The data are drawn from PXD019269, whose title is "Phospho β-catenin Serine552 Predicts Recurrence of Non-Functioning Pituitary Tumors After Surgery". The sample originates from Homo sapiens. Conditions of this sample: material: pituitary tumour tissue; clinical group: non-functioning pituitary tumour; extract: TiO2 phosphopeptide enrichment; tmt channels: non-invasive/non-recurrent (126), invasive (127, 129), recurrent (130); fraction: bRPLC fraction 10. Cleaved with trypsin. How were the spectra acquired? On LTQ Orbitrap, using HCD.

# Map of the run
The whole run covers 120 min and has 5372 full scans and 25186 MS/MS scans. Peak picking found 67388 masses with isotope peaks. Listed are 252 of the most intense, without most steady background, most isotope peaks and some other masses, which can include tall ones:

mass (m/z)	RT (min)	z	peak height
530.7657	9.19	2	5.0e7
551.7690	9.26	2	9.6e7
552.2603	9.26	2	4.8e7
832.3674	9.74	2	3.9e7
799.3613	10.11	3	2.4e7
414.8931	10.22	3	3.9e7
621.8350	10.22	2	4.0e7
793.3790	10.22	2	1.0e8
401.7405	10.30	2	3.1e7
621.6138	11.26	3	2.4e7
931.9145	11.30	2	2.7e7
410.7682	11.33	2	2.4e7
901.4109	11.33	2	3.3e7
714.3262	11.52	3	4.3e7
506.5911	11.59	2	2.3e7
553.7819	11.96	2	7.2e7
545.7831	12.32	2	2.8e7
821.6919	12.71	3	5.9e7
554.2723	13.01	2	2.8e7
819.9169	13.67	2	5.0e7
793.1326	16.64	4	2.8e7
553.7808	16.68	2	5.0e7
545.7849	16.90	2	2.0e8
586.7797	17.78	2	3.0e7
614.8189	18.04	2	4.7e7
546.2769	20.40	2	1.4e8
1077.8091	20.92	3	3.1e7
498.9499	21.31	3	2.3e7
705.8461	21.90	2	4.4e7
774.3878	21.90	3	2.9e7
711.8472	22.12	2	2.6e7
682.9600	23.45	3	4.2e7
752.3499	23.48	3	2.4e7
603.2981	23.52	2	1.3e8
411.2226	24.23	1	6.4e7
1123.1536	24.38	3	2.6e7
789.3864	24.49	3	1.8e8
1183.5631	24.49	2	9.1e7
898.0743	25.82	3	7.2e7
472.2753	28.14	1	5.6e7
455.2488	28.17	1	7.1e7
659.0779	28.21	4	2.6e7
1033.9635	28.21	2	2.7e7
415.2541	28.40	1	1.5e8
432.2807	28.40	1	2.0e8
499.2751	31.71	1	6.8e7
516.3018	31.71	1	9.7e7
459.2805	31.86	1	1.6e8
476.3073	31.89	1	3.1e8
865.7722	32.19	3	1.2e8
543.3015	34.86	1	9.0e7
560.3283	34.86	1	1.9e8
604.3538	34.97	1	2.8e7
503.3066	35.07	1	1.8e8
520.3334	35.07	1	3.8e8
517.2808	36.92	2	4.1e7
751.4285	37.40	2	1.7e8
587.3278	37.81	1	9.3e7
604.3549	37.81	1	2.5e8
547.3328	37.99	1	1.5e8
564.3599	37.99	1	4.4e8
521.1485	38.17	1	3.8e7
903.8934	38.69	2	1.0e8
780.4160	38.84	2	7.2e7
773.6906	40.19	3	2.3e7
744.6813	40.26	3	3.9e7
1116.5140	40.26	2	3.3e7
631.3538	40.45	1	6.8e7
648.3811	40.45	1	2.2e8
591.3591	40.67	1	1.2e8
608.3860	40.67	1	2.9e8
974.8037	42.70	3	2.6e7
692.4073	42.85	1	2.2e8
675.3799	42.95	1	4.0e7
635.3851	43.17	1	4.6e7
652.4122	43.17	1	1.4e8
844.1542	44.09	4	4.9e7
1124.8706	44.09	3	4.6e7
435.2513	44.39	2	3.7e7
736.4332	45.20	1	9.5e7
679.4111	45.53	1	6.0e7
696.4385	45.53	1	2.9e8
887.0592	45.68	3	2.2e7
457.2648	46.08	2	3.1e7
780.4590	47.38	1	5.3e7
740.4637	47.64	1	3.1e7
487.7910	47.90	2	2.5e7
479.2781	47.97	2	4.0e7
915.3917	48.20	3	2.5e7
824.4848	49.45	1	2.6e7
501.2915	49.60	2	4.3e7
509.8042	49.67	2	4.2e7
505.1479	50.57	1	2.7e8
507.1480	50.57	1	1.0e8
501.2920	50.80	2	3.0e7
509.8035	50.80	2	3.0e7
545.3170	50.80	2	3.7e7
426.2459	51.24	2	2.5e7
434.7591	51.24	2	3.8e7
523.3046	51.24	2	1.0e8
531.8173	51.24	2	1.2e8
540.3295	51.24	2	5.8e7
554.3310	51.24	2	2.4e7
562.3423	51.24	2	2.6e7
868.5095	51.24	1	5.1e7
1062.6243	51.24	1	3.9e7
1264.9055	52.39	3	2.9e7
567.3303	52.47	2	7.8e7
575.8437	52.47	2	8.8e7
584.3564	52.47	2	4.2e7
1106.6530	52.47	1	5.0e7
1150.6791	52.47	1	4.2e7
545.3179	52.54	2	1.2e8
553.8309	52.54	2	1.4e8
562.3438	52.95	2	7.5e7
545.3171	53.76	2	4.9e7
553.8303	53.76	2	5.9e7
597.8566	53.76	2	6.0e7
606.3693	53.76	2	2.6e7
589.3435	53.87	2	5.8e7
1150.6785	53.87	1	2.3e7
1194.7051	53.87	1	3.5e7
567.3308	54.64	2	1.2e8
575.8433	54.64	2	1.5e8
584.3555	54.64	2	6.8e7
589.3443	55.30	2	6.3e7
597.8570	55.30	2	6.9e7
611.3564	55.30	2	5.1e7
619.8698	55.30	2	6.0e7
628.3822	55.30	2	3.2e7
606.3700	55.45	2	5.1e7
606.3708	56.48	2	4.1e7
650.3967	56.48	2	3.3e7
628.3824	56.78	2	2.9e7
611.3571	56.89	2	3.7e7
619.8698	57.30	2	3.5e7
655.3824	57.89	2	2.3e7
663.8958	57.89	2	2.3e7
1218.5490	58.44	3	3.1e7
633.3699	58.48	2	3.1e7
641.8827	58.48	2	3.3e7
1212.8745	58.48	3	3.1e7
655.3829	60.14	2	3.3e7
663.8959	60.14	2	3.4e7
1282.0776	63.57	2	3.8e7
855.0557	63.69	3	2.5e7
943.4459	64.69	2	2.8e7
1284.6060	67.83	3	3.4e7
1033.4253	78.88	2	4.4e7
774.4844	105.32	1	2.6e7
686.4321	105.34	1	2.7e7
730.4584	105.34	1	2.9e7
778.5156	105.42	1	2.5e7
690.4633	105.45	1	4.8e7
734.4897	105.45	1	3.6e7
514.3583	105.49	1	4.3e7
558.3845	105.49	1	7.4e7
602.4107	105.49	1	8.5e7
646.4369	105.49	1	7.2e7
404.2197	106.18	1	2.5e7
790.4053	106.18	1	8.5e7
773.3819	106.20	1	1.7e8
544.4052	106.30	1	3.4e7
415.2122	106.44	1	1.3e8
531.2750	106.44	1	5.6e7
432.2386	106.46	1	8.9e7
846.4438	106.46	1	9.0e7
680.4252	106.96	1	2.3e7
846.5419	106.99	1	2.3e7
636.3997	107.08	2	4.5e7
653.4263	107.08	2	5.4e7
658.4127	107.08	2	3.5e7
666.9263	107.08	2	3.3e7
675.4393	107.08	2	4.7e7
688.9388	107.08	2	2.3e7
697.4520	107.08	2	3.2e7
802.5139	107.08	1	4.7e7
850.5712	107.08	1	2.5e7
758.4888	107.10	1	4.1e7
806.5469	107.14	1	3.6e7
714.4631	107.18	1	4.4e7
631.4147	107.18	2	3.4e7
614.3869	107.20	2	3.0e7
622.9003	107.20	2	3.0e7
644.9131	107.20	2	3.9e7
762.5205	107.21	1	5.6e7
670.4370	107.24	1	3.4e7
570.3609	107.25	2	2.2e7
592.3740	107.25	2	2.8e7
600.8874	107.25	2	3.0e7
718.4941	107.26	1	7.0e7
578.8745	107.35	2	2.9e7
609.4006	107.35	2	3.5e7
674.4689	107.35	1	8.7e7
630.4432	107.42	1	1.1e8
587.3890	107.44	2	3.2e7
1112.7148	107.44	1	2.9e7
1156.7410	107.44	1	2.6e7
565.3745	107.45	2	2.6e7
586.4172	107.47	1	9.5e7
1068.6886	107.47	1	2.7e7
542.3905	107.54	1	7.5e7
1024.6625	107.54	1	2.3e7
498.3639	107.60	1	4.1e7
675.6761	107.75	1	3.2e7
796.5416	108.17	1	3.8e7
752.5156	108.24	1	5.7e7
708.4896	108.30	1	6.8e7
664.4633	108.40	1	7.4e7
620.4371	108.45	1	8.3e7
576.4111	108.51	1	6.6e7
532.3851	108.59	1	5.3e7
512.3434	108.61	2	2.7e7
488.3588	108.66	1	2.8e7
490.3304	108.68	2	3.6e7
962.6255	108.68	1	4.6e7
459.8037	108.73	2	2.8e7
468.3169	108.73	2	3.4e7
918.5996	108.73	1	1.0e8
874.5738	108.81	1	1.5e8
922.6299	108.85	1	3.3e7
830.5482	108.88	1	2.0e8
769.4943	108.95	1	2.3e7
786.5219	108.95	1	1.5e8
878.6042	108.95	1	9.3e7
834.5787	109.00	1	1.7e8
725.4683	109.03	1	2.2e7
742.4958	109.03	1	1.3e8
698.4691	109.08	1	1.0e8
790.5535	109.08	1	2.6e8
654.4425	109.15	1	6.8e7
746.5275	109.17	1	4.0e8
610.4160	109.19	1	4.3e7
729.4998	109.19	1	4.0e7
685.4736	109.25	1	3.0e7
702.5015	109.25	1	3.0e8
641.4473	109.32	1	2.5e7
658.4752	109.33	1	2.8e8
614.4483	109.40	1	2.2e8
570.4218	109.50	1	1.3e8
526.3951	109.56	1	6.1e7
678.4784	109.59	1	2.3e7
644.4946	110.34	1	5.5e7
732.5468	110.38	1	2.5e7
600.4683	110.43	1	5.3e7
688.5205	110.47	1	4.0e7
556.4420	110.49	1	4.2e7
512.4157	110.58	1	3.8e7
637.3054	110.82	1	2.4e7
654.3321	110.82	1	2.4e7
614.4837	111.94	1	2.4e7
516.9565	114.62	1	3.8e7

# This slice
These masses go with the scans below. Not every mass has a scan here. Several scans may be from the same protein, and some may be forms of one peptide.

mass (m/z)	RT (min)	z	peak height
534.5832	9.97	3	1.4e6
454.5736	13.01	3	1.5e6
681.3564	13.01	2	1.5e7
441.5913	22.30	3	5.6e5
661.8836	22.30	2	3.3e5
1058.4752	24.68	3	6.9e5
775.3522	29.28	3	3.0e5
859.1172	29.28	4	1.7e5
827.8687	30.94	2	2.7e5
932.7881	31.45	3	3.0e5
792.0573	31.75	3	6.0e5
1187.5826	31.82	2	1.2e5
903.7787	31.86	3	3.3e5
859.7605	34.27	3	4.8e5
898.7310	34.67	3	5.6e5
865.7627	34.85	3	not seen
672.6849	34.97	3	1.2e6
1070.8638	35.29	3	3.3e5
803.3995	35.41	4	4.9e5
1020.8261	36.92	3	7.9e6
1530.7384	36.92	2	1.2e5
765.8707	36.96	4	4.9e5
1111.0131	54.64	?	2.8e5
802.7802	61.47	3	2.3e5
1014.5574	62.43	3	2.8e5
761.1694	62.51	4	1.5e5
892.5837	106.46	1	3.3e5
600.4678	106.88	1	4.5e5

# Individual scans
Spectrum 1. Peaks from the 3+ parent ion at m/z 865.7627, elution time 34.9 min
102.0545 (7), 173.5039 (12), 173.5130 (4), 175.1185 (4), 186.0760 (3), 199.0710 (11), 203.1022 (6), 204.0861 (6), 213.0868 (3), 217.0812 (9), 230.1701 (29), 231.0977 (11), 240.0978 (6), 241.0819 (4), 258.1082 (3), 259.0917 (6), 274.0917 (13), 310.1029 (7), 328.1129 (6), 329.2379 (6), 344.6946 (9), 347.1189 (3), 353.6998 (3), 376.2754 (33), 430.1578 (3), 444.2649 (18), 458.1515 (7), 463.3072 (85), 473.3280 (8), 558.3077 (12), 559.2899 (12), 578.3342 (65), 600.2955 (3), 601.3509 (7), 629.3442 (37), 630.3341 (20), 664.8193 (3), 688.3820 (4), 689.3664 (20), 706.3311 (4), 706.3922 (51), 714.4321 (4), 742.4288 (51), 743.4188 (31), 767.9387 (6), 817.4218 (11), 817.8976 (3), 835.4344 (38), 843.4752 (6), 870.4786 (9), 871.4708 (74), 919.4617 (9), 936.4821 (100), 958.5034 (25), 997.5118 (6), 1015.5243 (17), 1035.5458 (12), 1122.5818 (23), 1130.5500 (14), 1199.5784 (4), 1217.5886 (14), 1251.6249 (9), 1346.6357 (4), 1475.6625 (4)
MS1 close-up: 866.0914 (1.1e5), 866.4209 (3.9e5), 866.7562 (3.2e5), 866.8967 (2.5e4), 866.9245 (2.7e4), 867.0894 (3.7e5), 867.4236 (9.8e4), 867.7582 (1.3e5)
Fragment matches:
  936.4821 y6
  463.3072 y2
  871.4708 b6
  578.3342 y3
  706.3922 y4
  742.4288 b5
  835.4344 y5
  629.3442 b4
  376.2754 y1
  230.1701 whole tag
  958.5034 b7
  1122.5818 y8
  689.3664 y4-NH3
  444.2649 b2
  1015.5243 b8
  1035.5458 y7
  558.3077 b3
  199.0710 int Q(deam)S-H2O
  231.0977 int TE
  817.4218 y5-H2O
  344.6946 y4-H2O^2
  217.0812 int Q(deam)S
  1251.6249 y9
  919.4617 y6-NH3
  102.0545 immonium E
  601.3509 a4
  203.1022 int TE-CO
  997.5118 b8-H2O
  240.0978 int QE-H2O
  329.2379 b1
  843.4752 a6
  1199.5784 b10-NH3
  688.3820 y4-H2O
  714.4321 a5
  213.0868 int TE-H2O
  258.1082 int QE
  353.6998 y4^2
ID: (tmt)-VDNALQ(deam)SGNSQESVTEQDSK(tmt) (very likely)

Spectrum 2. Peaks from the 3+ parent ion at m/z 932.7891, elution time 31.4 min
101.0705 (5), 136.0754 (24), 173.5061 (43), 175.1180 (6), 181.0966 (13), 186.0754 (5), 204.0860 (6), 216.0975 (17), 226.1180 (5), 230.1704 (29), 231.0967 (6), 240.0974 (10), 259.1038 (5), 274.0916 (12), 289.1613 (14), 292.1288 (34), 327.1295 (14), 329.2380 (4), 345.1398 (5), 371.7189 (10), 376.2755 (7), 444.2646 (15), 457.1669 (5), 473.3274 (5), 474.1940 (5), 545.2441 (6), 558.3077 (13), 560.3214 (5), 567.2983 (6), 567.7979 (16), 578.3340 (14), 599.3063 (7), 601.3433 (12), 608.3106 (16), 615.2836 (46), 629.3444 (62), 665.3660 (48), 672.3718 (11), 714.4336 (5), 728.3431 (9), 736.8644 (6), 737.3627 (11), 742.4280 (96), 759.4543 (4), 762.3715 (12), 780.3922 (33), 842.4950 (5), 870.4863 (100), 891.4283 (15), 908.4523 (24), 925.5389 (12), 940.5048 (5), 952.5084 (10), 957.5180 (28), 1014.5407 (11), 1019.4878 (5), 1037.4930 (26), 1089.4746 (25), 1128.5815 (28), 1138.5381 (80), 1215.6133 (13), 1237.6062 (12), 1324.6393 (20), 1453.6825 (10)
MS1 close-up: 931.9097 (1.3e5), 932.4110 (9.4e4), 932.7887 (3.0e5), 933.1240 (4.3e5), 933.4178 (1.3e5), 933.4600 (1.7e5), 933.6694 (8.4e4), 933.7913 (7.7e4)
Against scan 1, the neutral mass is about 201.08 Da heavier. Shared peaks include that scan's b1, b2, b3, b4 and b5.
Fragment matches:
  870.4863 b6
  742.4280 b5
  1138.5381 y8
  629.3444 b4
  665.3660 y4
  780.3922 y5
  230.1704 whole tag
  1128.5815 b9
  957.5180 b7
  1037.4930 y7
  908.4523 y6
  1324.6393 y10
  216.0975 int QS
  891.4283 y6-NH3
  444.2646 b2
  578.3340 y3
  327.1295 int SQE-H2O
  1215.6133 b10
  558.3077 b3
  1237.6062 y9
  1014.5407 b8
  1453.6825 y11
  231.0967 int TE
  842.4950 a6
  560.3214 y3-H2O
  345.1398 int SQE
  1019.4878 y7-H2O
  101.0705 immonium Q
  714.4336 a5
  259.1038 int SGN
  329.2380 b1
ID: (tmt)-VDNALQSGNSQESVTEQDSK(tmt)DS (near certain)

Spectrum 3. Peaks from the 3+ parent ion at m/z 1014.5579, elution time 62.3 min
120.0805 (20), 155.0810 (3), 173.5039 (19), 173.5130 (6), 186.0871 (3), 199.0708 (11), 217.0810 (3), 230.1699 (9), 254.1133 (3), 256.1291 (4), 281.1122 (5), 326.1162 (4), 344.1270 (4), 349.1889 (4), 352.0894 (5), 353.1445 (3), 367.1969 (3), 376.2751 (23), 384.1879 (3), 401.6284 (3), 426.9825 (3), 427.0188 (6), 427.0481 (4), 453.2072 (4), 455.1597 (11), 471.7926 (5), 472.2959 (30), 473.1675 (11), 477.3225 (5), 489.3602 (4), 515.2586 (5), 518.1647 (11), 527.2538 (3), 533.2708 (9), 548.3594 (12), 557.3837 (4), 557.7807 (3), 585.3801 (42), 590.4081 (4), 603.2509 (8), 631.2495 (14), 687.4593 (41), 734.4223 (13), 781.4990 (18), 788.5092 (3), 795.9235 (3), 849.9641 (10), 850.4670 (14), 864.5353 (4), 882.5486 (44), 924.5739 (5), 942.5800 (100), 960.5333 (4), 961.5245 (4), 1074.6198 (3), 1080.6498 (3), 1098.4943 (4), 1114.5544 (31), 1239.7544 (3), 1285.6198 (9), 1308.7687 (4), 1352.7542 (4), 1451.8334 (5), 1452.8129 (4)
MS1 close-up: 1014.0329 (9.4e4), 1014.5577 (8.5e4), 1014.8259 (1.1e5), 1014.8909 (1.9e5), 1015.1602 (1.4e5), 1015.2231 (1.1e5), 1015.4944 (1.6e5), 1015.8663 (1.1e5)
Fragment matches:
  942.5800 y7
  882.5486 b6
  585.3801 b3
  687.4593 y4
  472.2959 b2
  376.2751 y1
  781.4990 b5
  230.1699 whole tag
  471.7926 y7^2
  352.0894 int PSS(ph)
  924.5739 y7-H2O
  1451.8334 b12
  1352.7542 b11
  256.1291 int PTG
  1308.7687 y11-H3PO4
  489.3602 y2
  590.4081 y3
  557.3837 a3
  864.5353 b6-H2O
  795.9235 y13^2
  384.1879 int PTGQ
  1080.6498 b8
  155.0810 int PG
  1239.7544 y10
  788.5092 y5
  186.0871 int GQ
ID: (tmt)-IEIPVTPTGQSVPSS(ph)PSIPGTPTLK(tmt) (very likely); else (tmt)-IEIPVTPTGQSVPS(ph)SPSIPGTPTLK(tmt) (long shot)
Localization is not certain.

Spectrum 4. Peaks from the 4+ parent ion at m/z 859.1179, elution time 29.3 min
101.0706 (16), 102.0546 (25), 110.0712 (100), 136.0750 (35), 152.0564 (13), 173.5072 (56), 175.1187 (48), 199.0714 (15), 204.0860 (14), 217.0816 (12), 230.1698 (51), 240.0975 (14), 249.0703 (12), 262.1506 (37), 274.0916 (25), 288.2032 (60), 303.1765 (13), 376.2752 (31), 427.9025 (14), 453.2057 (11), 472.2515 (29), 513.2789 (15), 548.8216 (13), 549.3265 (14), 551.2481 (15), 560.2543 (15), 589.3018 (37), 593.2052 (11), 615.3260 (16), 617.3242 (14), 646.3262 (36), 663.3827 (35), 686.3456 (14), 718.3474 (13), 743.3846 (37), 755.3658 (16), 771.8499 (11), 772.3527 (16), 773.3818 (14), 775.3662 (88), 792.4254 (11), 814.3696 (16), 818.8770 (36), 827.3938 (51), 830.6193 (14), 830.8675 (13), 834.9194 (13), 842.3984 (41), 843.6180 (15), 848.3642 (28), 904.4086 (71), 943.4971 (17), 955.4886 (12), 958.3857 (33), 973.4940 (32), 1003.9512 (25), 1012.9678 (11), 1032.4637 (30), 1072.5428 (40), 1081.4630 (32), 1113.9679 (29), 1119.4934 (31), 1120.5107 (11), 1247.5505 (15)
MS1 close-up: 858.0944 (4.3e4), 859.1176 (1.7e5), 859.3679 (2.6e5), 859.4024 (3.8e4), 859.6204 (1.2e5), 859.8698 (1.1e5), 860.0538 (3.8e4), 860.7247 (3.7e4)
Fragment matches:
  110.0712 immonium H
  775.3662 b5
  904.4086 b6
  288.2032 y2
  230.1698 whole tag
  175.1187 y1
  589.3018 b3
  646.3262 b4
  136.0750 immonium Y
  958.3857 y8
  973.4940 y9-H3PO4
  1119.4934 b8
  1032.4637 b7
  102.0546 immonium E
  101.0706 immonium Q
  772.3527 y14-H3PO4^2+i
  1247.5505 b9
  773.3818 y7-H3PO4
  617.3242 y5
  686.3456 y6-H3PO4
  771.8499 y14-H3PO4^2
ID: (tmt)-ETEGEEQSQYM(ox)HVGSC(cam)QHLSSS(ph)AEELR (very likely); else (tmt)-ETEGEEQSQYM(ox)HVGSC(cam)QHLSS(ph)SAEELR (long shot)
Localization is not certain.

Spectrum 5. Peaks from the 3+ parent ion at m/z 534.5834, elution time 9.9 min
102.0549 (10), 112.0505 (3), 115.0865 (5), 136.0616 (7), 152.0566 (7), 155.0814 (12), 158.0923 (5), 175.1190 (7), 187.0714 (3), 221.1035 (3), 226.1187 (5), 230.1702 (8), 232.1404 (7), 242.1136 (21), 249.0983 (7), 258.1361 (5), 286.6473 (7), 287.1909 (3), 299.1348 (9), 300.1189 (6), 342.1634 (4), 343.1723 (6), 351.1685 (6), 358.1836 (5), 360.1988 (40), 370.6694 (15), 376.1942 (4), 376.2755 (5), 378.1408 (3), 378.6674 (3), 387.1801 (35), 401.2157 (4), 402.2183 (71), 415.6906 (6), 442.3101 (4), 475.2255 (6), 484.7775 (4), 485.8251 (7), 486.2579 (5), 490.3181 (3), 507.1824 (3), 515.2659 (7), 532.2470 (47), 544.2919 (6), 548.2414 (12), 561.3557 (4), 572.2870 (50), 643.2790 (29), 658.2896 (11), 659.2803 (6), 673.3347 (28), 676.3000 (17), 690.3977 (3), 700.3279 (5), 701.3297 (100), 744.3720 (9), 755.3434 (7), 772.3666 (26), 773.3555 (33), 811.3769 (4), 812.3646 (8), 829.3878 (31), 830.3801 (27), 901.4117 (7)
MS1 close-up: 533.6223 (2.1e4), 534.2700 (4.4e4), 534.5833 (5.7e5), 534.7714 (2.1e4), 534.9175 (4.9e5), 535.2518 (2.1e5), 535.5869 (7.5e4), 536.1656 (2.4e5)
Fragment matches:
  701.3297 b5
  402.2183 b2
  572.2870 b4
  532.2470 y5
  360.1988 y3
  387.1801 y7^2
  773.3555 y7
  829.3878 b7
  643.2790 y6-NH3
  673.3347 a5
  830.3801 y8
  772.3666 b6
  242.1136 int P(ox)Q
  102.0549 immonium E
  299.1348 int GP(ox)Q
  744.3720 a6
  230.1702 whole tag
  812.3646 y8-H2O
  232.1404 y2
  175.1190 y1
  901.4117 y9
  755.3434 y7-H2O
  515.2659 b3
  415.6906 y8^2
  475.2255 y4
  300.1189 int P(ox)GE
  343.1723 y3-NH3
  544.2919 a4
  158.0923 y1-NH3
  811.3769 b7-H2O
  378.6674 y7-NH3^2
  287.1909 b1
  187.0714 int GE
ID: (tmt)-GDP(ox)GEAGP(ox)QGDQGR (likely)

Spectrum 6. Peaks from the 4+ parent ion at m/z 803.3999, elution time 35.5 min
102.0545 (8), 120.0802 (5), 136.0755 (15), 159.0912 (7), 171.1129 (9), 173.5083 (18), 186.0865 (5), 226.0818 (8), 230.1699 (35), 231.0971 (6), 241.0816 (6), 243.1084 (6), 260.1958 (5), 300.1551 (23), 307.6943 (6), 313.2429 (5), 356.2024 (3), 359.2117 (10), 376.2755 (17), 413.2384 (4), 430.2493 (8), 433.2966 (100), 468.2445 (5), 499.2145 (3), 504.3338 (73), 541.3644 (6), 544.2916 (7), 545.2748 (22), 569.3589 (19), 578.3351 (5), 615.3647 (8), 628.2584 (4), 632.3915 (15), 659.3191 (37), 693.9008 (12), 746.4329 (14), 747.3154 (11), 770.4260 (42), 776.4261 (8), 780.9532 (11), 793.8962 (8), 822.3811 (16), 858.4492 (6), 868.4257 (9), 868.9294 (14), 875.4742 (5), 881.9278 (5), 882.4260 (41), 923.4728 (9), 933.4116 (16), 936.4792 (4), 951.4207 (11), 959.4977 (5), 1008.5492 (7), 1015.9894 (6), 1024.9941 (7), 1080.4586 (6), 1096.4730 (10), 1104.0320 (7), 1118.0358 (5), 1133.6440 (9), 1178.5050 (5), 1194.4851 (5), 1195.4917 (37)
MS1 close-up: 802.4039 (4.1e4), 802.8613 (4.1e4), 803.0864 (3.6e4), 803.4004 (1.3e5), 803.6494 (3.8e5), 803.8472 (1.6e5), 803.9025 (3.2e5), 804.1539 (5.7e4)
Fragment matches:
  433.2966 y2
  504.3338 y3
  882.4260 b11^2
  659.3191 b4
  1195.4917 b8
  230.1699 whole tag
  545.2748 b3
  569.3589 int PNK(tmt)
  376.2755 y1
  933.4116 b6-H2O
  822.3811 b5
  136.0755 immonium Y
  632.3915 y4
  746.4329 y5
  951.4207 b6
  359.2117 b1
  430.2493 b2
  102.0545 immonium E
  615.3647 y4-NH3
  1008.5492 y14^2
  159.0912 immonium W
  1024.9941 b14^2
  243.1084 int NQ
  1015.9894 b14-H2O^2
  1080.4586 b7
  858.4492 y6-NH3
  231.0971 int TE
  1118.0358 b15^2
  959.4977 y7-NH3
  875.4742 y6
ID: (tmt)-EAN(deam)NYEEDPNK(tmt)PTSWTENQAGK(tmt) (likely); else (tmt)-EANN(deam)YEEDPNK(tmt)PTSWTENQAGK(tmt) (long shot)
Localization is not certain.

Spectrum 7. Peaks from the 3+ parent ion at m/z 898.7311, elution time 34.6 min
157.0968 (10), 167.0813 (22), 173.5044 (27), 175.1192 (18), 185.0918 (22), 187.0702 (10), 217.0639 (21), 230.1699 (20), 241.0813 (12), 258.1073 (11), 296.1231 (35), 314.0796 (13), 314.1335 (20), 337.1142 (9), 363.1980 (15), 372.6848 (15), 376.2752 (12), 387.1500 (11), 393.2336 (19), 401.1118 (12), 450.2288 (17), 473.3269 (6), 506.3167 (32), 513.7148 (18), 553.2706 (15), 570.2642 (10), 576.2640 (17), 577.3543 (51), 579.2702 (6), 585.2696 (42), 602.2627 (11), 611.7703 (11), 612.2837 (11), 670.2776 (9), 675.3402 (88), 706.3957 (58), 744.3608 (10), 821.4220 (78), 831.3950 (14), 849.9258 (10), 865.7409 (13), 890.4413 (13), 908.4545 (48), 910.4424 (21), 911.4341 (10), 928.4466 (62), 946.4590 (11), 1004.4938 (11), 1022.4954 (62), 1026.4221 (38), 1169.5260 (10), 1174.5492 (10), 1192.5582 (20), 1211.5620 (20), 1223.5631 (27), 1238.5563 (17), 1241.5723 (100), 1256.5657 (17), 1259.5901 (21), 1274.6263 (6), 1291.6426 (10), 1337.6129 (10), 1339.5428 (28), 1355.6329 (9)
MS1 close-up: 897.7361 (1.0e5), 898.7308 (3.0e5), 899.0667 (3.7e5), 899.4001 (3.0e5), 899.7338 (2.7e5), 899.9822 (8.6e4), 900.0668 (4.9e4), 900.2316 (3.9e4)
Fragment matches:
  1241.5723 y12-H3PO4
  675.3402 y6
  821.4220 b5
  928.4466 y9-H3PO4
  1022.4954 b7
  706.3957 b4
  577.3543 b3
  908.4545 b6
  1026.4221 y9
  296.1231 int PSE-H2O
  506.3167 b2
  1339.5428 y12
  167.0813 int PS-H2O
  185.0918 int PS
  1192.5582 b9-CH4SO
  230.1699 whole tag
  314.1335 int PSE
  393.2336 b1
  513.7148 y9^2
  175.1192 y1
  1256.5657 b9
  450.2288 y4
  1238.5563 b9-H2O
  363.1980 y3
  372.6848 y7-H3PO4^2
  831.3950 y8-H3PO4
  890.4413 b6-H2O
  1004.4938 b7-H2O
  1337.6129 b10-H2O
  1169.5260 b8
  157.0968 int PS-CO
  744.3608 y7-H3PO4
  1355.6329 b10
  670.2776 y12^2
ID: (tmt)-YLAEDSNM(ox)SVPSEPSS(ph)PQSSTR (near certain)

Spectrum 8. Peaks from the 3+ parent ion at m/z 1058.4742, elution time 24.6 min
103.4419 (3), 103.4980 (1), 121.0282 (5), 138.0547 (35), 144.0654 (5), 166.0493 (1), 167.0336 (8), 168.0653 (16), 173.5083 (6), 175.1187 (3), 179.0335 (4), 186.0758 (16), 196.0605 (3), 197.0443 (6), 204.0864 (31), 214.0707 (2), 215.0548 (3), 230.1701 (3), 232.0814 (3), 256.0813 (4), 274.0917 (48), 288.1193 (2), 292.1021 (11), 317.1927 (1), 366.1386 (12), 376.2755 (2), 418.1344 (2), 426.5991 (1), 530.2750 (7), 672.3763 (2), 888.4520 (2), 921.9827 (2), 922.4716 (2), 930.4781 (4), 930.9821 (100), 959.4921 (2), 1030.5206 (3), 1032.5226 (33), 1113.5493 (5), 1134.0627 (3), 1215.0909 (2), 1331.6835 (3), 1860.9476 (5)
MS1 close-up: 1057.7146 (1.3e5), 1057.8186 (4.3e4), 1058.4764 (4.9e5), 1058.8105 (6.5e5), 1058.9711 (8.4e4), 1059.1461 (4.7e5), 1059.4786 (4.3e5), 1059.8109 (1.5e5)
Fragment matches:
  930.9821 Y0^2
  274.0917 NeuAc-H2O oxonium
  138.0547 HexNAc fragment oxonium
  1032.5226 Y1^2
  204.0864 HexNAc oxonium
  168.0653 HexNAc-2H2O oxonium
  186.0758 HexNAc-H2O oxonium
  366.1386 HexHexNAc oxonium
  292.1021 NeuAc oxonium
  530.2750 b3
  144.0654 HexNAc fragment oxonium
  1860.9476 Y0
  1030.5206 y10
  175.1187 y1
  230.1701 whole tag
  1331.6835 y13
  288.1193 int ASE
  888.4520 y8
  672.3763 y6
  959.4921 y9
  317.1927 y3
ID: (tmt)-GQDSTIAASEQQVAAR with O-linked sugar of composition HexNAc2Hex2NeuAc2 (+1312.455 Da); the site is not settled (very likely)

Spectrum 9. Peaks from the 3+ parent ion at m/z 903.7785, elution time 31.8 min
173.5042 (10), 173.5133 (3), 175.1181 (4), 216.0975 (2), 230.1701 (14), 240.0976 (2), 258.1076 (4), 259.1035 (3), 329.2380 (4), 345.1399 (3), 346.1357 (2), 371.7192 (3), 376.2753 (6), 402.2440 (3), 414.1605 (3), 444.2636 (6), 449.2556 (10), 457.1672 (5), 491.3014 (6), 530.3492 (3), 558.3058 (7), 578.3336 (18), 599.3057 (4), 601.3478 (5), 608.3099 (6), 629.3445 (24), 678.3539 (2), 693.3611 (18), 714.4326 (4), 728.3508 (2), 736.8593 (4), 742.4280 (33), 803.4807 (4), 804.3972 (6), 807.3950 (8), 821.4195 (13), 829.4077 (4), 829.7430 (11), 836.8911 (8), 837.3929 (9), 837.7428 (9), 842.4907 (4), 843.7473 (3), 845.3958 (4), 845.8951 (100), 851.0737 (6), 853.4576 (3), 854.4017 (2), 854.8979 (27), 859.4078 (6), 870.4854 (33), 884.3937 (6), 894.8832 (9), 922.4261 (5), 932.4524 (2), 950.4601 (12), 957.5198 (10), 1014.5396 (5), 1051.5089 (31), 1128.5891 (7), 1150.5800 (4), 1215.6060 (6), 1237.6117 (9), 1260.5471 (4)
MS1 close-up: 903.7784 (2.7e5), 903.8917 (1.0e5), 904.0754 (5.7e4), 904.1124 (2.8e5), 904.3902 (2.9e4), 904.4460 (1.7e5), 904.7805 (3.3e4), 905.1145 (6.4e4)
Compared with scan 2, the neutral mass is about 87.03 Da lighter. The peaks in common include scan 2's b3, b4, b5, b6, b7, b8, b9 and b10. Shifted by that mass: scan 2's y3 to 491.3014 (y2 here), y4 to 578.3336 (y3 here), y5 to 693.3611 (y4 here), y6 to 821.4195 (y5 here), y7 to 950.4601 (y6 here).
Fragment matches:
  742.4280 b5
  870.4854 b6
  1051.5089 y7
  629.3445 b4
  693.3611 y4
  578.3336 y3
  230.1701 whole tag
  821.4195 y5
  950.4601 y6
  957.5198 b7
  1237.6117 y9
  1128.5891 b9
  558.3058 b3
  444.2636 b2
  804.3972 y5-NH3
  1215.6060 b10
  491.3014 y2
  601.3478 a4
  1014.5396 b8
  842.4907 a6
  714.4326 a5
  1150.5800 y8
  258.1076 int QE
  329.2380 b1
  345.1399 int SQE
  259.1035 int SGN
  853.4576 b6-NH3
  346.1357 int SGNS
  216.0975 int QS
  240.0976 int QE-H2O
  932.4524 y6-H2O
ID: (tmt)-VDNALQSGNSQESVTEQDSK(tmt)D (near certain)

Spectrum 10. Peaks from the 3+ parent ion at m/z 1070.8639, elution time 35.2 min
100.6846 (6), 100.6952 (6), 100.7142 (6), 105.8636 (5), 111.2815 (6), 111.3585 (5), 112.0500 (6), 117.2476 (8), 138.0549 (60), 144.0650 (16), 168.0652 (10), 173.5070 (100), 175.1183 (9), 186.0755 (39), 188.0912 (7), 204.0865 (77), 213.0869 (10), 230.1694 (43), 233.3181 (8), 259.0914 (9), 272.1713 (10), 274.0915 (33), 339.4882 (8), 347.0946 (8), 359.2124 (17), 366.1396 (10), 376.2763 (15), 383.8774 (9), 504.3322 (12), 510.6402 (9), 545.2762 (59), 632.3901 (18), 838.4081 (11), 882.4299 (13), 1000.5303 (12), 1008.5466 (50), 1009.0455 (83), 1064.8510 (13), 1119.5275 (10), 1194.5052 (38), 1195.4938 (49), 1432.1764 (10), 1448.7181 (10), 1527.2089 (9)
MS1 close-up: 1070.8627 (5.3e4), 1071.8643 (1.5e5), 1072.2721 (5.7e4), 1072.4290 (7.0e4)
Fragment matches:
  1009.0455 y14^2+i
  545.2762 b3
  1008.5466 y14^2
  1195.4938 b8
  230.1694 whole tag
  632.3901 y4
  359.2124 b1
  376.2763 y1
  882.4299 b11^2
  1064.8510 precursor-H2O^3
  504.3322 y3
ID: (tmt)-EAN(deam)NYEEDPNK(tmt)PTSWTENQAGK(tmt) (very likely)

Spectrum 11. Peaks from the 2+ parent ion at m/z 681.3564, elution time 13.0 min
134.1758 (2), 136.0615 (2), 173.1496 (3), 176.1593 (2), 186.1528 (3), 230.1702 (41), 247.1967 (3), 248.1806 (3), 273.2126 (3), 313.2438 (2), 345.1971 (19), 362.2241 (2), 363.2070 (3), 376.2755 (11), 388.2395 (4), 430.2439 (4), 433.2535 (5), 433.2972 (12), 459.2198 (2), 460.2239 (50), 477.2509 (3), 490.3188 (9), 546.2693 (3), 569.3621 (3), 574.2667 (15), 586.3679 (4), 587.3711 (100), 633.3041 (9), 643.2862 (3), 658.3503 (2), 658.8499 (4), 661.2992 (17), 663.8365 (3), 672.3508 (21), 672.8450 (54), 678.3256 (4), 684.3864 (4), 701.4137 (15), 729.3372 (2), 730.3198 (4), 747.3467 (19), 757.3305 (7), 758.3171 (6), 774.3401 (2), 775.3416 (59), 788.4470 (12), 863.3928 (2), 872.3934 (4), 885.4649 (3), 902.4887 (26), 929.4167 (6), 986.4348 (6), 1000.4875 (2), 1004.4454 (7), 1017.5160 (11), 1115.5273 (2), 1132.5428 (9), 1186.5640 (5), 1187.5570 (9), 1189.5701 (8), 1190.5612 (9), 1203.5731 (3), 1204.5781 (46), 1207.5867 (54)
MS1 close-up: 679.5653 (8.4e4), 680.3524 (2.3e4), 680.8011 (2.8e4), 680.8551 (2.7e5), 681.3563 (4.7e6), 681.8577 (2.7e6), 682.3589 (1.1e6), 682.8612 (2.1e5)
Fragment matches:
  587.3711 y4
  775.3416 b5
  672.8450 precursor-NH3^2
  460.2239 b2
  230.1702 whole tag
  902.4887 y7
  672.3508 precursor-H2O^2
  345.1971 b1
  747.3467 a5
  661.2992 b4
  574.2667 b3
  701.4137 y5
  433.2972 y2
  788.4470 y6
  376.2755 y1
  1017.5160 y8
  633.3041 a4
  490.3188 y3
  757.3305 b5-H2O
  986.4348 b8
  758.3171 b5-NH3
  929.4167 b7
  684.3864 y5-NH3
  872.3934 b6
  546.2693 a3
  885.4649 y7-NH3
  643.2862 b4-H2O
  569.3621 y4-H2O
  1000.4875 y8-NH3
ID: (tmt)-DDNSNPGGK(tmt) (near certain)

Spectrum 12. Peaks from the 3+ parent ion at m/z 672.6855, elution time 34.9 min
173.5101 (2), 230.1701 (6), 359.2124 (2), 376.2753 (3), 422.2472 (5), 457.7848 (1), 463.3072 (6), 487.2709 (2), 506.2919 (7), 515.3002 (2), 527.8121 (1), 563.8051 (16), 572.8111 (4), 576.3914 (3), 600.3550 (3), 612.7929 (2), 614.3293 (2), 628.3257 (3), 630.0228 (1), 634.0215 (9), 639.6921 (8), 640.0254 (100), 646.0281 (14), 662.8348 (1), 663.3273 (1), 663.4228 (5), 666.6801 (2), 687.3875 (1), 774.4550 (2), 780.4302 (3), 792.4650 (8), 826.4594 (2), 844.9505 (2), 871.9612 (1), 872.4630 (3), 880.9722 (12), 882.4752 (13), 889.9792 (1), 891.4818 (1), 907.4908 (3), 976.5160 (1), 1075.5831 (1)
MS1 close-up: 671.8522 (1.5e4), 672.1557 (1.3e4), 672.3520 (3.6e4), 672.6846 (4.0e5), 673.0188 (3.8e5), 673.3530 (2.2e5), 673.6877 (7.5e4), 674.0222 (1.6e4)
Fragment matches:
  640.0254 precursor-H3PO4^3
  563.8051 b9-H3PO4^2
  792.4650 y5
  506.2919 b8-H3PO4^2
  463.3072 y2
  230.1701 whole tag
  663.4228 y4
  422.2472 b6^2
  376.2753 y1
  576.3914 y3
  628.3257 b10-H3PO4^2
  780.4302 y13-H3PO4^2
  907.4908 y6
  600.3550 b4
  774.4550 y5-H2O
  666.6801 precursor-H2O^3
  359.2124 b1
  487.2709 b3
  826.4594 b6-NH3
  612.7929 b9^2
  976.5160 y7-H3PO4
  1075.5831 y8-H3PO4
  687.3875 b5
ID: (tmt)-EGALSRVS(ph)DESLSK(tmt) (near certain)

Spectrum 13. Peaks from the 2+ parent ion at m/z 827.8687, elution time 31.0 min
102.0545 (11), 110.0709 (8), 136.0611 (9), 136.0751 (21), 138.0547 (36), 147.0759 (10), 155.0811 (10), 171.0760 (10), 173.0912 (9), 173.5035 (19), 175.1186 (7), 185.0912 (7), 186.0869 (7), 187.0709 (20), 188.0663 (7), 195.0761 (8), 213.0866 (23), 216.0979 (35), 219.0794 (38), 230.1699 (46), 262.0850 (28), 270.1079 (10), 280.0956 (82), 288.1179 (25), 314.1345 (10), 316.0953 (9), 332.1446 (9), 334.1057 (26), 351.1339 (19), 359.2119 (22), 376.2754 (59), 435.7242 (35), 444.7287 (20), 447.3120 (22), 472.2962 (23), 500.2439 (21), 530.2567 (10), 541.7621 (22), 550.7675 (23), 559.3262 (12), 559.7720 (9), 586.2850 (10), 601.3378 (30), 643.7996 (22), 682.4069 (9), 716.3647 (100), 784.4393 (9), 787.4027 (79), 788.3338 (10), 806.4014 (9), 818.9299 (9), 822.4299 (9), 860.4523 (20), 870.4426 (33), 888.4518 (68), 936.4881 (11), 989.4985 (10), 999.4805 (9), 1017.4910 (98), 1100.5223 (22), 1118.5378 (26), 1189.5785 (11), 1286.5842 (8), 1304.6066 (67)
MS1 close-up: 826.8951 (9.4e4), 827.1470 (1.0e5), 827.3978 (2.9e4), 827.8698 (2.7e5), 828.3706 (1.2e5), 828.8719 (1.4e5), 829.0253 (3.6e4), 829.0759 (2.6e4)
Fragment matches:
  716.3647 b4
  1017.4910 b7
  280.0956 y2
  787.4027 b5
  888.4518 b6
  1304.6066 b10
  230.1699 whole tag
  219.0794 int AM(ox)
  216.0979 y2-CH4SO
  870.4426 b6-H2O
  601.3378 b3
  262.0850 y2-H2O
  334.1057 y3-NH3
  1118.5378 b8
  288.1179 int DAT
  472.2962 b2
  359.2119 b1
  1100.5223 b8-H2O
  187.0709 int DA
  860.4523 a6
  351.1339 y3
  1189.5785 b9
  102.0545 immonium E
  270.1079 int DAT-H2O
  314.1345 int TET-H2O
  155.0811 int AT-H2O
  989.4985 a7
  173.0912 int AT
  999.4805 b7-H2O
  332.1446 int TET
  1286.5842 b10-H2O
ID: (tmt)-ELEDATETADAM(ox)N (near certain)

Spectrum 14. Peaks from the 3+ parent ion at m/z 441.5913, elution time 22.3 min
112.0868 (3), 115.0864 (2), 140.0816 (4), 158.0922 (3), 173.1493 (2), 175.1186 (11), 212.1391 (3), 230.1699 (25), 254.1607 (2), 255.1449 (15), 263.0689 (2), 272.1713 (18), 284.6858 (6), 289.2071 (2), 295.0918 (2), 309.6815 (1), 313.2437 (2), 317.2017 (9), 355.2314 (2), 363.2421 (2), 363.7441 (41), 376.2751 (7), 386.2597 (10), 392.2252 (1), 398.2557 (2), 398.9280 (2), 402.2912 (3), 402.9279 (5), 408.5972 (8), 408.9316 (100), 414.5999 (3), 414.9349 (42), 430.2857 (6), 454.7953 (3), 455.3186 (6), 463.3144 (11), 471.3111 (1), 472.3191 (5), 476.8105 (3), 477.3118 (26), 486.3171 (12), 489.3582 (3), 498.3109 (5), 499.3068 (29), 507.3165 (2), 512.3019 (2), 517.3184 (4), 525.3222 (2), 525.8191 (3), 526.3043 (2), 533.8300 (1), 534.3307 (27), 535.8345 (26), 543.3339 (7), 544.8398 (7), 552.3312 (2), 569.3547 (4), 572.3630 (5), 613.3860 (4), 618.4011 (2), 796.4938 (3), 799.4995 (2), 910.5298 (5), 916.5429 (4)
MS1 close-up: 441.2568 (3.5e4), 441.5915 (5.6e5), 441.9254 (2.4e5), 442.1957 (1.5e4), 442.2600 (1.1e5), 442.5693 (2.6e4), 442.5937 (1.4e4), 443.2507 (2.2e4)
Fragment matches:
  408.9316 precursor-H3PO4^3
  363.7441 y4^2
  499.3068 b3-H3PO4
  477.3118 b5-H3PO4^2
  230.1699 whole tag
  272.1713 y2
  255.1449 y2-NH3
  175.1186 y1
  317.2017 b1
  430.2857 b2
  455.3186 int PK(tmt)
  158.0922 y1-NH3
  402.2912 a2
  454.7953 y6-H3PO4^2
  112.0868 immonium R-NH3
  526.3043 b5^2
  398.2557 y5-H3PO4^2
  289.2071 a1
  254.1607 y2-H2O
  355.2314 y4-NH3^2
ID: (tmt)-SLS(ph)PK(tmt)PR (near certain)

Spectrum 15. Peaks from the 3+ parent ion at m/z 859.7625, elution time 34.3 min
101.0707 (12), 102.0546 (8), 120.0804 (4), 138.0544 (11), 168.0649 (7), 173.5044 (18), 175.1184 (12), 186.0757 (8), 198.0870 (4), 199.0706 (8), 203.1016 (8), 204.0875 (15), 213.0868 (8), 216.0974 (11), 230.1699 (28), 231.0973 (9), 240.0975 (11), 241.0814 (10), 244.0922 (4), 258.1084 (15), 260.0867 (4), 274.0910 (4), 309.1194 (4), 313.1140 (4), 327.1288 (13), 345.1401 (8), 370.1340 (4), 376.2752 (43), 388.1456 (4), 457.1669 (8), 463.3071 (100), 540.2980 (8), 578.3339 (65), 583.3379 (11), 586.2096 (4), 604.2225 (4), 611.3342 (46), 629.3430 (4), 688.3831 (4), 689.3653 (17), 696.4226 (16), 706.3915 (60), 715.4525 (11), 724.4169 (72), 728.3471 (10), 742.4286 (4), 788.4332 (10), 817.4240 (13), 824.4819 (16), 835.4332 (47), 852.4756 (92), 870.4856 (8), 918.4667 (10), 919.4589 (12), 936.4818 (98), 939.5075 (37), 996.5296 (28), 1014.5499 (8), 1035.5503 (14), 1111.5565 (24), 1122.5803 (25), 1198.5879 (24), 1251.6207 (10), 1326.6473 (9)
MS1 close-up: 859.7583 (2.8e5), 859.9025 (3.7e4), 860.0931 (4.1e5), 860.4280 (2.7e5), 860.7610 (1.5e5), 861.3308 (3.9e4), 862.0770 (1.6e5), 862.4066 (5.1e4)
Compared with scan 1, the neutral mass is about 18.00 Da lighter. The peaks in common include scan 1's y2, y3, y4, y5, y6, y7, y8 and y9.
Fragment matches:
  463.3071 y2
  936.4818 y6
  852.4756 b6-H2O
  724.4169 b5-H2O
  578.3339 y3
  706.3915 y4
  835.4332 y5
  611.3342 b4-H2O
  376.2752 y1
  939.5075 b7-H2O
  996.5296 b8-H2O
  230.1699 whole tag
  1122.5803 y8
  1111.5565 b9
  1198.5879 b10
  689.3653 y4-NH3
  258.1084 int QE
  1035.5503 y7
  327.1288 int SQE-H2O
  817.4240 y5-H2O
  919.4589 y6-NH3
  101.0707 immonium Q
  240.0975 int QE-H2O
  216.0974 int QS
  918.4667 y6-H2O
  1251.6207 y9
  1326.6473 b11
  231.0973 int TE
  540.2980 b3-H2O
  203.1016 int TE-CO
  102.0546 immonium E
  870.4856 b6
  345.1401 int SQE
  213.0868 int TE-H2O
  244.0922 int QD
  629.3430 b4
  688.3831 y4-H2O
  370.1340 int QSGN(-nh3)
  198.0870 int QS-H2O
  313.1140 int N(-nh3)SQ
  742.4286 b5
ID: (tmt)-VDNALQSGN(-nh3)SQESVTEQDSK(tmt) (likely)

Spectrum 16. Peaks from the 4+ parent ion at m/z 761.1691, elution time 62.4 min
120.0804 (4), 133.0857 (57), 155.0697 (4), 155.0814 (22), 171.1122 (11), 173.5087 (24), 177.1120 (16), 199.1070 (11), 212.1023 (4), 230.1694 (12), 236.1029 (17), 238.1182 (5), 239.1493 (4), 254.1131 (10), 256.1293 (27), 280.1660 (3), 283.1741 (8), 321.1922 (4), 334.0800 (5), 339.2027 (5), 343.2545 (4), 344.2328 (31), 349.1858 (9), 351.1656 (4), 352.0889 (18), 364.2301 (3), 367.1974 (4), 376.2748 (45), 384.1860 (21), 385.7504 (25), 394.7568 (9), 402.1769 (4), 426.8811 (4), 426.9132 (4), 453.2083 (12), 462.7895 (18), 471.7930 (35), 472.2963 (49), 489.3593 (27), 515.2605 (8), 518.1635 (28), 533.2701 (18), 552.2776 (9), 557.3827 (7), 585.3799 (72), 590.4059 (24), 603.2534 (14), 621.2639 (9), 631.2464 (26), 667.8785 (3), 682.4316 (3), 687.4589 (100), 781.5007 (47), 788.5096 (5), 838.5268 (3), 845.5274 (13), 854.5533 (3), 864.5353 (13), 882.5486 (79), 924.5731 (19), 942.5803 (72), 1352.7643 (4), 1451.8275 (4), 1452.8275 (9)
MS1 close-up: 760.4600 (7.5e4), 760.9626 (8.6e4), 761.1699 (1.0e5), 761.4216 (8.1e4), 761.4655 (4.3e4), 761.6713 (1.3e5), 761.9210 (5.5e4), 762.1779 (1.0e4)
Same neutral mass as scan 3, at another charge and at about the same time. The peaks in common include scan 3's b12, y1, y2, y3, y4, y5, y7 and y7^2.
Fragment matches:
  687.4589 y4
  882.5486 b6
  942.5803 y7
  585.3799 b3
  472.2963 b2
  781.5007 b5
  376.2748 y1
  471.7930 y7^2
  344.2328 y4^2
  256.1293 int PTG
  489.3593 y2
  385.7504 y5-H2O^2
  590.4059 y3
  155.0814 int PG
  384.1860 int PTGQ
  924.5731 y7-H2O
  352.0889 int PSS(ph)
  462.7895 y7-H2O^2
  845.5274 y6
  864.5353 b6-H2O
  230.1694 whole tag
  199.1070 int TP
  171.1122 int TP-CO
  394.7568 y5^2
  557.3827 a3
  238.1182 int PTG-H2O
  334.0800 int PSS(ph)-H2O
  788.5096 y5
  1451.8275 b12
  1352.7643 b11
  343.2545 b1
  854.5533 a6
  682.4316 b4
ID: (tmt)-IEIPVTPTGQSVPSS(ph)PSIPGTPTLK(tmt) (likely); else (tmt)-IEIPVTPTGQSVPS(ph)SPSIPGTPTLK(tmt) (long shot); else (tmt)-IEIPVTPTGQSVPSSPS(ph)IPGTPTLK(tmt) (long shot)
Localization is not certain.

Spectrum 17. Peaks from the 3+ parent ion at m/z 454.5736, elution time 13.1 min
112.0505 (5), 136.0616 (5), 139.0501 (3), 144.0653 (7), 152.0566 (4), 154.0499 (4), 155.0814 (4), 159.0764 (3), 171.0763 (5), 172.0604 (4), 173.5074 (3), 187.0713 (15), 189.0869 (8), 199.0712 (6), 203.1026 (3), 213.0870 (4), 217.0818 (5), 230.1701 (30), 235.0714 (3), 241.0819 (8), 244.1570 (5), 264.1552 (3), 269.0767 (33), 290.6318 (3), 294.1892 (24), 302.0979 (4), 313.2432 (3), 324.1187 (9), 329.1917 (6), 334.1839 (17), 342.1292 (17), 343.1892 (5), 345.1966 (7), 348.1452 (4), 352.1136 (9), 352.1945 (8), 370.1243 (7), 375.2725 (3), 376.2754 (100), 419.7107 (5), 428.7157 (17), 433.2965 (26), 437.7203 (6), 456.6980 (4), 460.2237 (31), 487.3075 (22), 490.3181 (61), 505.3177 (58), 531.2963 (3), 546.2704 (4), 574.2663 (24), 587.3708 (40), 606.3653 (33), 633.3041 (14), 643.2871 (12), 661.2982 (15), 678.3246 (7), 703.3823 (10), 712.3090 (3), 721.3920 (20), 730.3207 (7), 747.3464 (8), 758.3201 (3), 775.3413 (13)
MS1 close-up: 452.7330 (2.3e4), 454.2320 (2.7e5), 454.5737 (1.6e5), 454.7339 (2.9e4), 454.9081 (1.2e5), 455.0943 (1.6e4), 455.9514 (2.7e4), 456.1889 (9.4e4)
The same neutral mass as scan 11, in a different charge state and at about the same time. The peaks in common include scan 11's b2, b3, b4, b5, y1, y2, y3 and y4.
Fragment matches:
  376.2754 y1
  490.3181 y3
  587.3708 y4
  460.2237 b2
  230.1701 whole tag
  433.2965 y2
  294.1892 y4^2
  574.2663 b3
  661.2982 b4
  633.3041 a4
  775.3413 b5
  643.2871 b4-H2O
  747.3464 a5
  345.1966 b1
  546.2704 a3
  155.0814 int PG
  758.3201 b5-NH3
ID: (tmt)-DDNSNPGGK(tmt) (near certain)

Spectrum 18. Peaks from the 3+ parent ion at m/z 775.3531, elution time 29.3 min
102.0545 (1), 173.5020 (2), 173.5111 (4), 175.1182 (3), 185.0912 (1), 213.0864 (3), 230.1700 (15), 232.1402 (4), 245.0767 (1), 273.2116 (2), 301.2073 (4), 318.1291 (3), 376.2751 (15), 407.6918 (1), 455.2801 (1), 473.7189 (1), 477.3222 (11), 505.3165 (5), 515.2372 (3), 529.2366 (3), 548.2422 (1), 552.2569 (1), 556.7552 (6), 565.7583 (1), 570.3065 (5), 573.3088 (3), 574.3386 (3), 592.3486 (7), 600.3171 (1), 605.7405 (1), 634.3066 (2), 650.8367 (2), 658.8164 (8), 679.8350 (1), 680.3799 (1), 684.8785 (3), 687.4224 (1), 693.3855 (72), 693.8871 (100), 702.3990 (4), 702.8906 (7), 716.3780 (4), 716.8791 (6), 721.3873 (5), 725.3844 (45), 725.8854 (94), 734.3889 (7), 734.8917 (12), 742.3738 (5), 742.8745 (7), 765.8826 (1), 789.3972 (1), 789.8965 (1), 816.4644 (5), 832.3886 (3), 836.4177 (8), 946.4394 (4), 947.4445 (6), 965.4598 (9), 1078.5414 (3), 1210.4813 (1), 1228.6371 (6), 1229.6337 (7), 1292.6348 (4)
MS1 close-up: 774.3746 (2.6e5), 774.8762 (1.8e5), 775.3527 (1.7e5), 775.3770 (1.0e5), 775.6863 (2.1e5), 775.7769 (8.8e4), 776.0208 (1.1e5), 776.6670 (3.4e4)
Fragment matches:
  230.1700 whole tag
  376.2751 y1
  477.3222 y2
  965.4598 y6
  836.4177 y5
  592.3486 y3
  947.4445 y6-H2O
  721.3873 y4
  574.3386 y3-H2O
  832.3886 b6-H3PO4
  1078.5414 y7
  102.0545 immonium E
ID: (tmt)-ESSES(ph)TNTTIEDEDTK(tmt) (long shot); else (tmt)-ESS(ph)ESTNTTIEDEDTK(tmt) (long shot); else (tmt)-ES(ph)SESTNTTIEDEDTK(tmt) (long shot); else (tmt)-ESSEST(ph)NTTIEDEDTK(tmt) (long shot)
Localization is not certain.

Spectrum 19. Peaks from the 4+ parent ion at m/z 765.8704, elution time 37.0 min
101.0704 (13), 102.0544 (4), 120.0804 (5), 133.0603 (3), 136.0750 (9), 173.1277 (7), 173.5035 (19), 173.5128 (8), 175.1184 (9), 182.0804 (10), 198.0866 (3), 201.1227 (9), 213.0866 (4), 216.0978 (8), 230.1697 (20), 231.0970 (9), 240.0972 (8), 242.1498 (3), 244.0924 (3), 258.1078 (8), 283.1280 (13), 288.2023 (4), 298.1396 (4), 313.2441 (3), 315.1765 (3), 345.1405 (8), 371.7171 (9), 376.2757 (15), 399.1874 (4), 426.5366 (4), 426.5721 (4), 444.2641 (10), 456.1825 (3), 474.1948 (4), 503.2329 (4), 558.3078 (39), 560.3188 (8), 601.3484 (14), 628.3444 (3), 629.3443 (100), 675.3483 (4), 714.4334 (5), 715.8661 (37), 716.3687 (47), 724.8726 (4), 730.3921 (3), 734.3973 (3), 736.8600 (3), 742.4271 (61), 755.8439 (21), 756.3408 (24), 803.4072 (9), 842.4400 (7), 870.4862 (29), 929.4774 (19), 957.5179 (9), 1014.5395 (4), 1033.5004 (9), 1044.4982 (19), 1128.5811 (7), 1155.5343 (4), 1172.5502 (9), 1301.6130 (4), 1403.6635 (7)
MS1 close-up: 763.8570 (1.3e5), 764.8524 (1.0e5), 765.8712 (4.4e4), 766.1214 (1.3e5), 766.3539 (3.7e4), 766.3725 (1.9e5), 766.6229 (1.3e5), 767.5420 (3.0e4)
Relative to scan 2, this peptide measures about 264.11 Da heavier. Recurring here: scan 2's b2, b3, b4, b5, b6, b7, b8 and b9. Moved by the same mass: that scan's y3 to 842.4400 (y5 here), y4 to 929.4774 (y6 here), y5 to 1044.4982 (y7 here), y6 to 1172.5502 (y8 here), y7 to 1301.6130 (y9 here).
Fragment matches:
  629.3443 b4
  742.4271 b5
  558.3078 b3
  870.4862 b6
  230.1697 whole tag
  1044.4982 y7
  929.4774 y6
  601.3484 a4
  283.1280 y2
  101.0704 immonium Q
  182.0804 y1
  444.2641 b2
  136.0750 immonium Y
  957.5179 b7
  201.1227 int VT
  231.0970 int TE
  1172.5502 y8
  258.1078 int QE
  216.0978 int QS
  560.3188 int DSK(tmt)
  345.1405 int SQE
  240.0972 int QE-H2O
  842.4400 y5
  1128.5811 b9
  173.1277 int VT-CO
  714.4334 a5
  102.0544 immonium E
  213.0866 int TE-H2O
  1014.5395 b8
  1301.6130 y9
  675.3483 int DSK(tmt)D
  1155.5343 y8-NH3
  198.0866 int QS-H2O
  242.1498 int LQ
  244.0924 int QD
ID: (tmt)-VDNALQSGNSQESVTEQDSK(tmt)DSTY (near certain)

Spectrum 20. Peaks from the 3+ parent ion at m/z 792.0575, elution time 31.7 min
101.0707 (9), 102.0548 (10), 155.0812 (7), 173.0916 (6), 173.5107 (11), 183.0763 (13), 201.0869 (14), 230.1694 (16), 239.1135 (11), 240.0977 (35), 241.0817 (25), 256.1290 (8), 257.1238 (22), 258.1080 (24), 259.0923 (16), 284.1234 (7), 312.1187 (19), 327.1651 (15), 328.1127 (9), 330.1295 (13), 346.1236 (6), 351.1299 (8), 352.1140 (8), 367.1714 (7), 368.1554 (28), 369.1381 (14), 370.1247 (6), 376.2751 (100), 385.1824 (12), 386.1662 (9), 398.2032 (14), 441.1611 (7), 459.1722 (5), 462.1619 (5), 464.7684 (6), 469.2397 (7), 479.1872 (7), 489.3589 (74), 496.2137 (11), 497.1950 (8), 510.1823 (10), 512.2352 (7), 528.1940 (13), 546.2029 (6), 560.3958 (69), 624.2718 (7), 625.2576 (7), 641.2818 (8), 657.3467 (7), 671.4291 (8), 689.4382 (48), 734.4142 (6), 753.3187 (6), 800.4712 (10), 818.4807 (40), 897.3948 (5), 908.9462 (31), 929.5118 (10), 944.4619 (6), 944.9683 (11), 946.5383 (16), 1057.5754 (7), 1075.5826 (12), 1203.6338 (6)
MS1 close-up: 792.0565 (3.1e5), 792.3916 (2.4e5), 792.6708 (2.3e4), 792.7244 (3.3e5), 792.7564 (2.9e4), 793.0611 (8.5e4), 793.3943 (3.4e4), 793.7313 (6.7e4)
Fragment matches:
  376.2751 y1
  489.3589 y2
  560.3958 y3
  689.4382 y4
  818.4807 y5
  240.0977 int QE-H2O
  368.1554 int QQE-H2O
  241.0817 int EE-H2O
  258.1080 int QE
  257.1238 int QQ
  312.1187 b3-H2O
  230.1694 whole tag
  259.0923 int EE
  946.5383 y6
  201.0869 b2
  528.1940 b5-H2O
  330.1295 b3
  183.0763 b2-H2O
  1075.5826 y7
  385.1824 int QQQ
  929.5118 y6-NH3
  102.0548 a1
  800.4712 y5-H2O
  328.1127 int EES-H2O
  101.0707 immonium Q
  386.1662 int QQE
  671.4291 y4-H2O
  641.2818 b6-H2O
  1057.5754 y7-H2O
  657.3467 y9-H2O^2
  441.1611 b4-H2O
  173.0916 a2
  464.7684 y6-H2O^2
  346.1236 int EES
  546.2029 b5
  1203.6338 y8
  459.1722 b4
  897.3948 b8-H2O
ID: EAEESLQQQQQEQEEALK(tmt) (near certain)

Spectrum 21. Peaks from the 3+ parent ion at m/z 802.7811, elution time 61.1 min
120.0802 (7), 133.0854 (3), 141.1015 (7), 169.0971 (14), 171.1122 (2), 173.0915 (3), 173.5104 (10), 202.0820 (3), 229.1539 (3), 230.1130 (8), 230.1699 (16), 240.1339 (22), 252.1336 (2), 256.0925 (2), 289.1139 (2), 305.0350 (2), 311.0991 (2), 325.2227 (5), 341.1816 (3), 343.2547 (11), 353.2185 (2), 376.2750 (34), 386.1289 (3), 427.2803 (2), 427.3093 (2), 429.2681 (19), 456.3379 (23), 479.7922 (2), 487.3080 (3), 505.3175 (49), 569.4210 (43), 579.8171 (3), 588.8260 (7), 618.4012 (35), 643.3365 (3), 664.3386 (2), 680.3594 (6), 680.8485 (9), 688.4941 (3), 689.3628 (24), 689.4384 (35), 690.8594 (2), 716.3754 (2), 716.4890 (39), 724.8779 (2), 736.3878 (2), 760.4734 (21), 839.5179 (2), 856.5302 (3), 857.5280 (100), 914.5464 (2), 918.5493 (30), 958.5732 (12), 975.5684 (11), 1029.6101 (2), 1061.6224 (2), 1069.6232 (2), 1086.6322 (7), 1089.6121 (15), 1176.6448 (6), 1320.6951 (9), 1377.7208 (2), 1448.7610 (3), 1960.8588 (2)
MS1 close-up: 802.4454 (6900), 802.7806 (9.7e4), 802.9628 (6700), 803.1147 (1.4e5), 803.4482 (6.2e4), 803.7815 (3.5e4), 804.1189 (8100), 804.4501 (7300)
Fragment matches: none made
ID: unknown

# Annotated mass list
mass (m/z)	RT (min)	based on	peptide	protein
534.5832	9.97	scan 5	(tmt)-GDP(ox)GEAGP(ox)QGDQGR (uncertain)	COL6A1, if the peptide is right
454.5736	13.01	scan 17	(tmt)-DDNSNPGGK(tmt)	SCG3
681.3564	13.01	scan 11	(tmt)-DDNSNPGGK(tmt)	SCG3
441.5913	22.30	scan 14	(tmt)-SLS(ph)PK(tmt)PR	PRP4K
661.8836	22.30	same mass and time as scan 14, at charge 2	(tmt)-SLS(ph)PK(tmt)PR	PRP4K
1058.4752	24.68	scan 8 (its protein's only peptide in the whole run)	(tmt)-GQDSTIAASEQQVAAR with O-linked sugar of composition HexNAc2Hex2NeuAc2 (+1312.455 Da); the site is not settled	VCAN (rests on one peptide)
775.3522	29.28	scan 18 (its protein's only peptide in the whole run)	(tmt)-ESSES(ph)TNTTIEDEDTK(tmt) (site uncertain)	CAMK2A (rests on one peptide)
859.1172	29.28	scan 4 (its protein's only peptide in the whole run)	(tmt)-ETEGEEQSQYM(ox)HVGSC(cam)QHLSSS(ph)AEELR (site uncertain)	KCNA3 (rests on one peptide)
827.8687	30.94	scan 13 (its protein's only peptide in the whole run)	(tmt)-ELEDATETADAM(ox)N	MYH9 (rests on one peptide)
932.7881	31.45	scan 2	(tmt)-VDNALQSGNSQESVTEQDSK(tmt)DS	IGKC (or a close relative)
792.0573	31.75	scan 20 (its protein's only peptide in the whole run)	EAEESLQQQQQEQEEALK(tmt)	GRIPAP1 (rests on one peptide)
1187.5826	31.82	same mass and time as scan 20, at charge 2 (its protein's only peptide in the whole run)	EAEESLQQQQQEQEEALK(tmt)	GRIPAP1 (rests on one peptide)
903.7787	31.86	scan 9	(tmt)-VDNALQSGNSQESVTEQDSK(tmt)D	IGKC (or a close relative)
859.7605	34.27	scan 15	(tmt)-VDNALQSGN(-nh3)SQESVTEQDSK(tmt) (uncertain)	IGKC (or a close relative), if the peptide is right
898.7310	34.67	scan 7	(tmt)-YLAEDSNM(ox)SVPSEPSS(ph)PQSSTR	PRP4K
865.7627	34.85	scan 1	(tmt)-VDNALQ(deam)SGNSQESVTEQDSK(tmt)	IGKC (or a close relative)
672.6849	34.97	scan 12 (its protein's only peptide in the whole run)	(tmt)-EGALSRVS(ph)DESLSK(tmt)	SLC20A2 (rests on one peptide)
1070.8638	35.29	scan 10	(tmt)-EAN(deam)NYEEDPNK(tmt)PTSWTENQAGK(tmt)	SCG3
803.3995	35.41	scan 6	(tmt)-EAN(deam)NYEEDPNK(tmt)PTSWTENQAGK(tmt) (site uncertain)	SCG3
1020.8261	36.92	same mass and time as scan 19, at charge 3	(tmt)-VDNALQSGNSQESVTEQDSK(tmt)DSTY	IGKC (or a close relative)
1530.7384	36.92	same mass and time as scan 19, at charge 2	(tmt)-VDNALQSGNSQESVTEQDSK(tmt)DSTY	IGKC (or a close relative)
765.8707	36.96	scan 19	(tmt)-VDNALQSGNSQESVTEQDSK(tmt)DSTY	IGKC (or a close relative)
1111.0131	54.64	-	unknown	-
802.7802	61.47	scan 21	unknown	-
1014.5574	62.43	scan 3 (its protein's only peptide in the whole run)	(tmt)-IEIPVTPTGQSVPSS(ph)PSIPGTPTLK(tmt) (site uncertain)	PCIF1 (rests on one peptide)
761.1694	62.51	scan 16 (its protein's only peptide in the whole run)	(tmt)-IEIPVTPTGQSVPSS(ph)PSIPGTPTLK(tmt) (site uncertain)	PCIF1 (rests on one peptide)
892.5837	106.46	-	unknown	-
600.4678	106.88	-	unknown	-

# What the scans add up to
- Scans 1, 2, 9 and 19: 4 peptides of Immunoglobulin kappa constant (IGKC, P01834). These scans cover residues 43-66 of its 107 residues. Each could also come from a close relative. Scan 15 may belong here too.
- Scans 6, 10, 11 and 17: 2 peptides of Secretogranin-3 (SCG3, Q8WXD2). These scans cover residues 204-225 and 389-397 of its 468 residues.
- Scans 7 and 14: 2 peptides of Serine/threonine-protein kinase PRP4 homolog (PRP4K, Q13523). These scans cover residues 354-360 and 554-575 of its 1007 residues.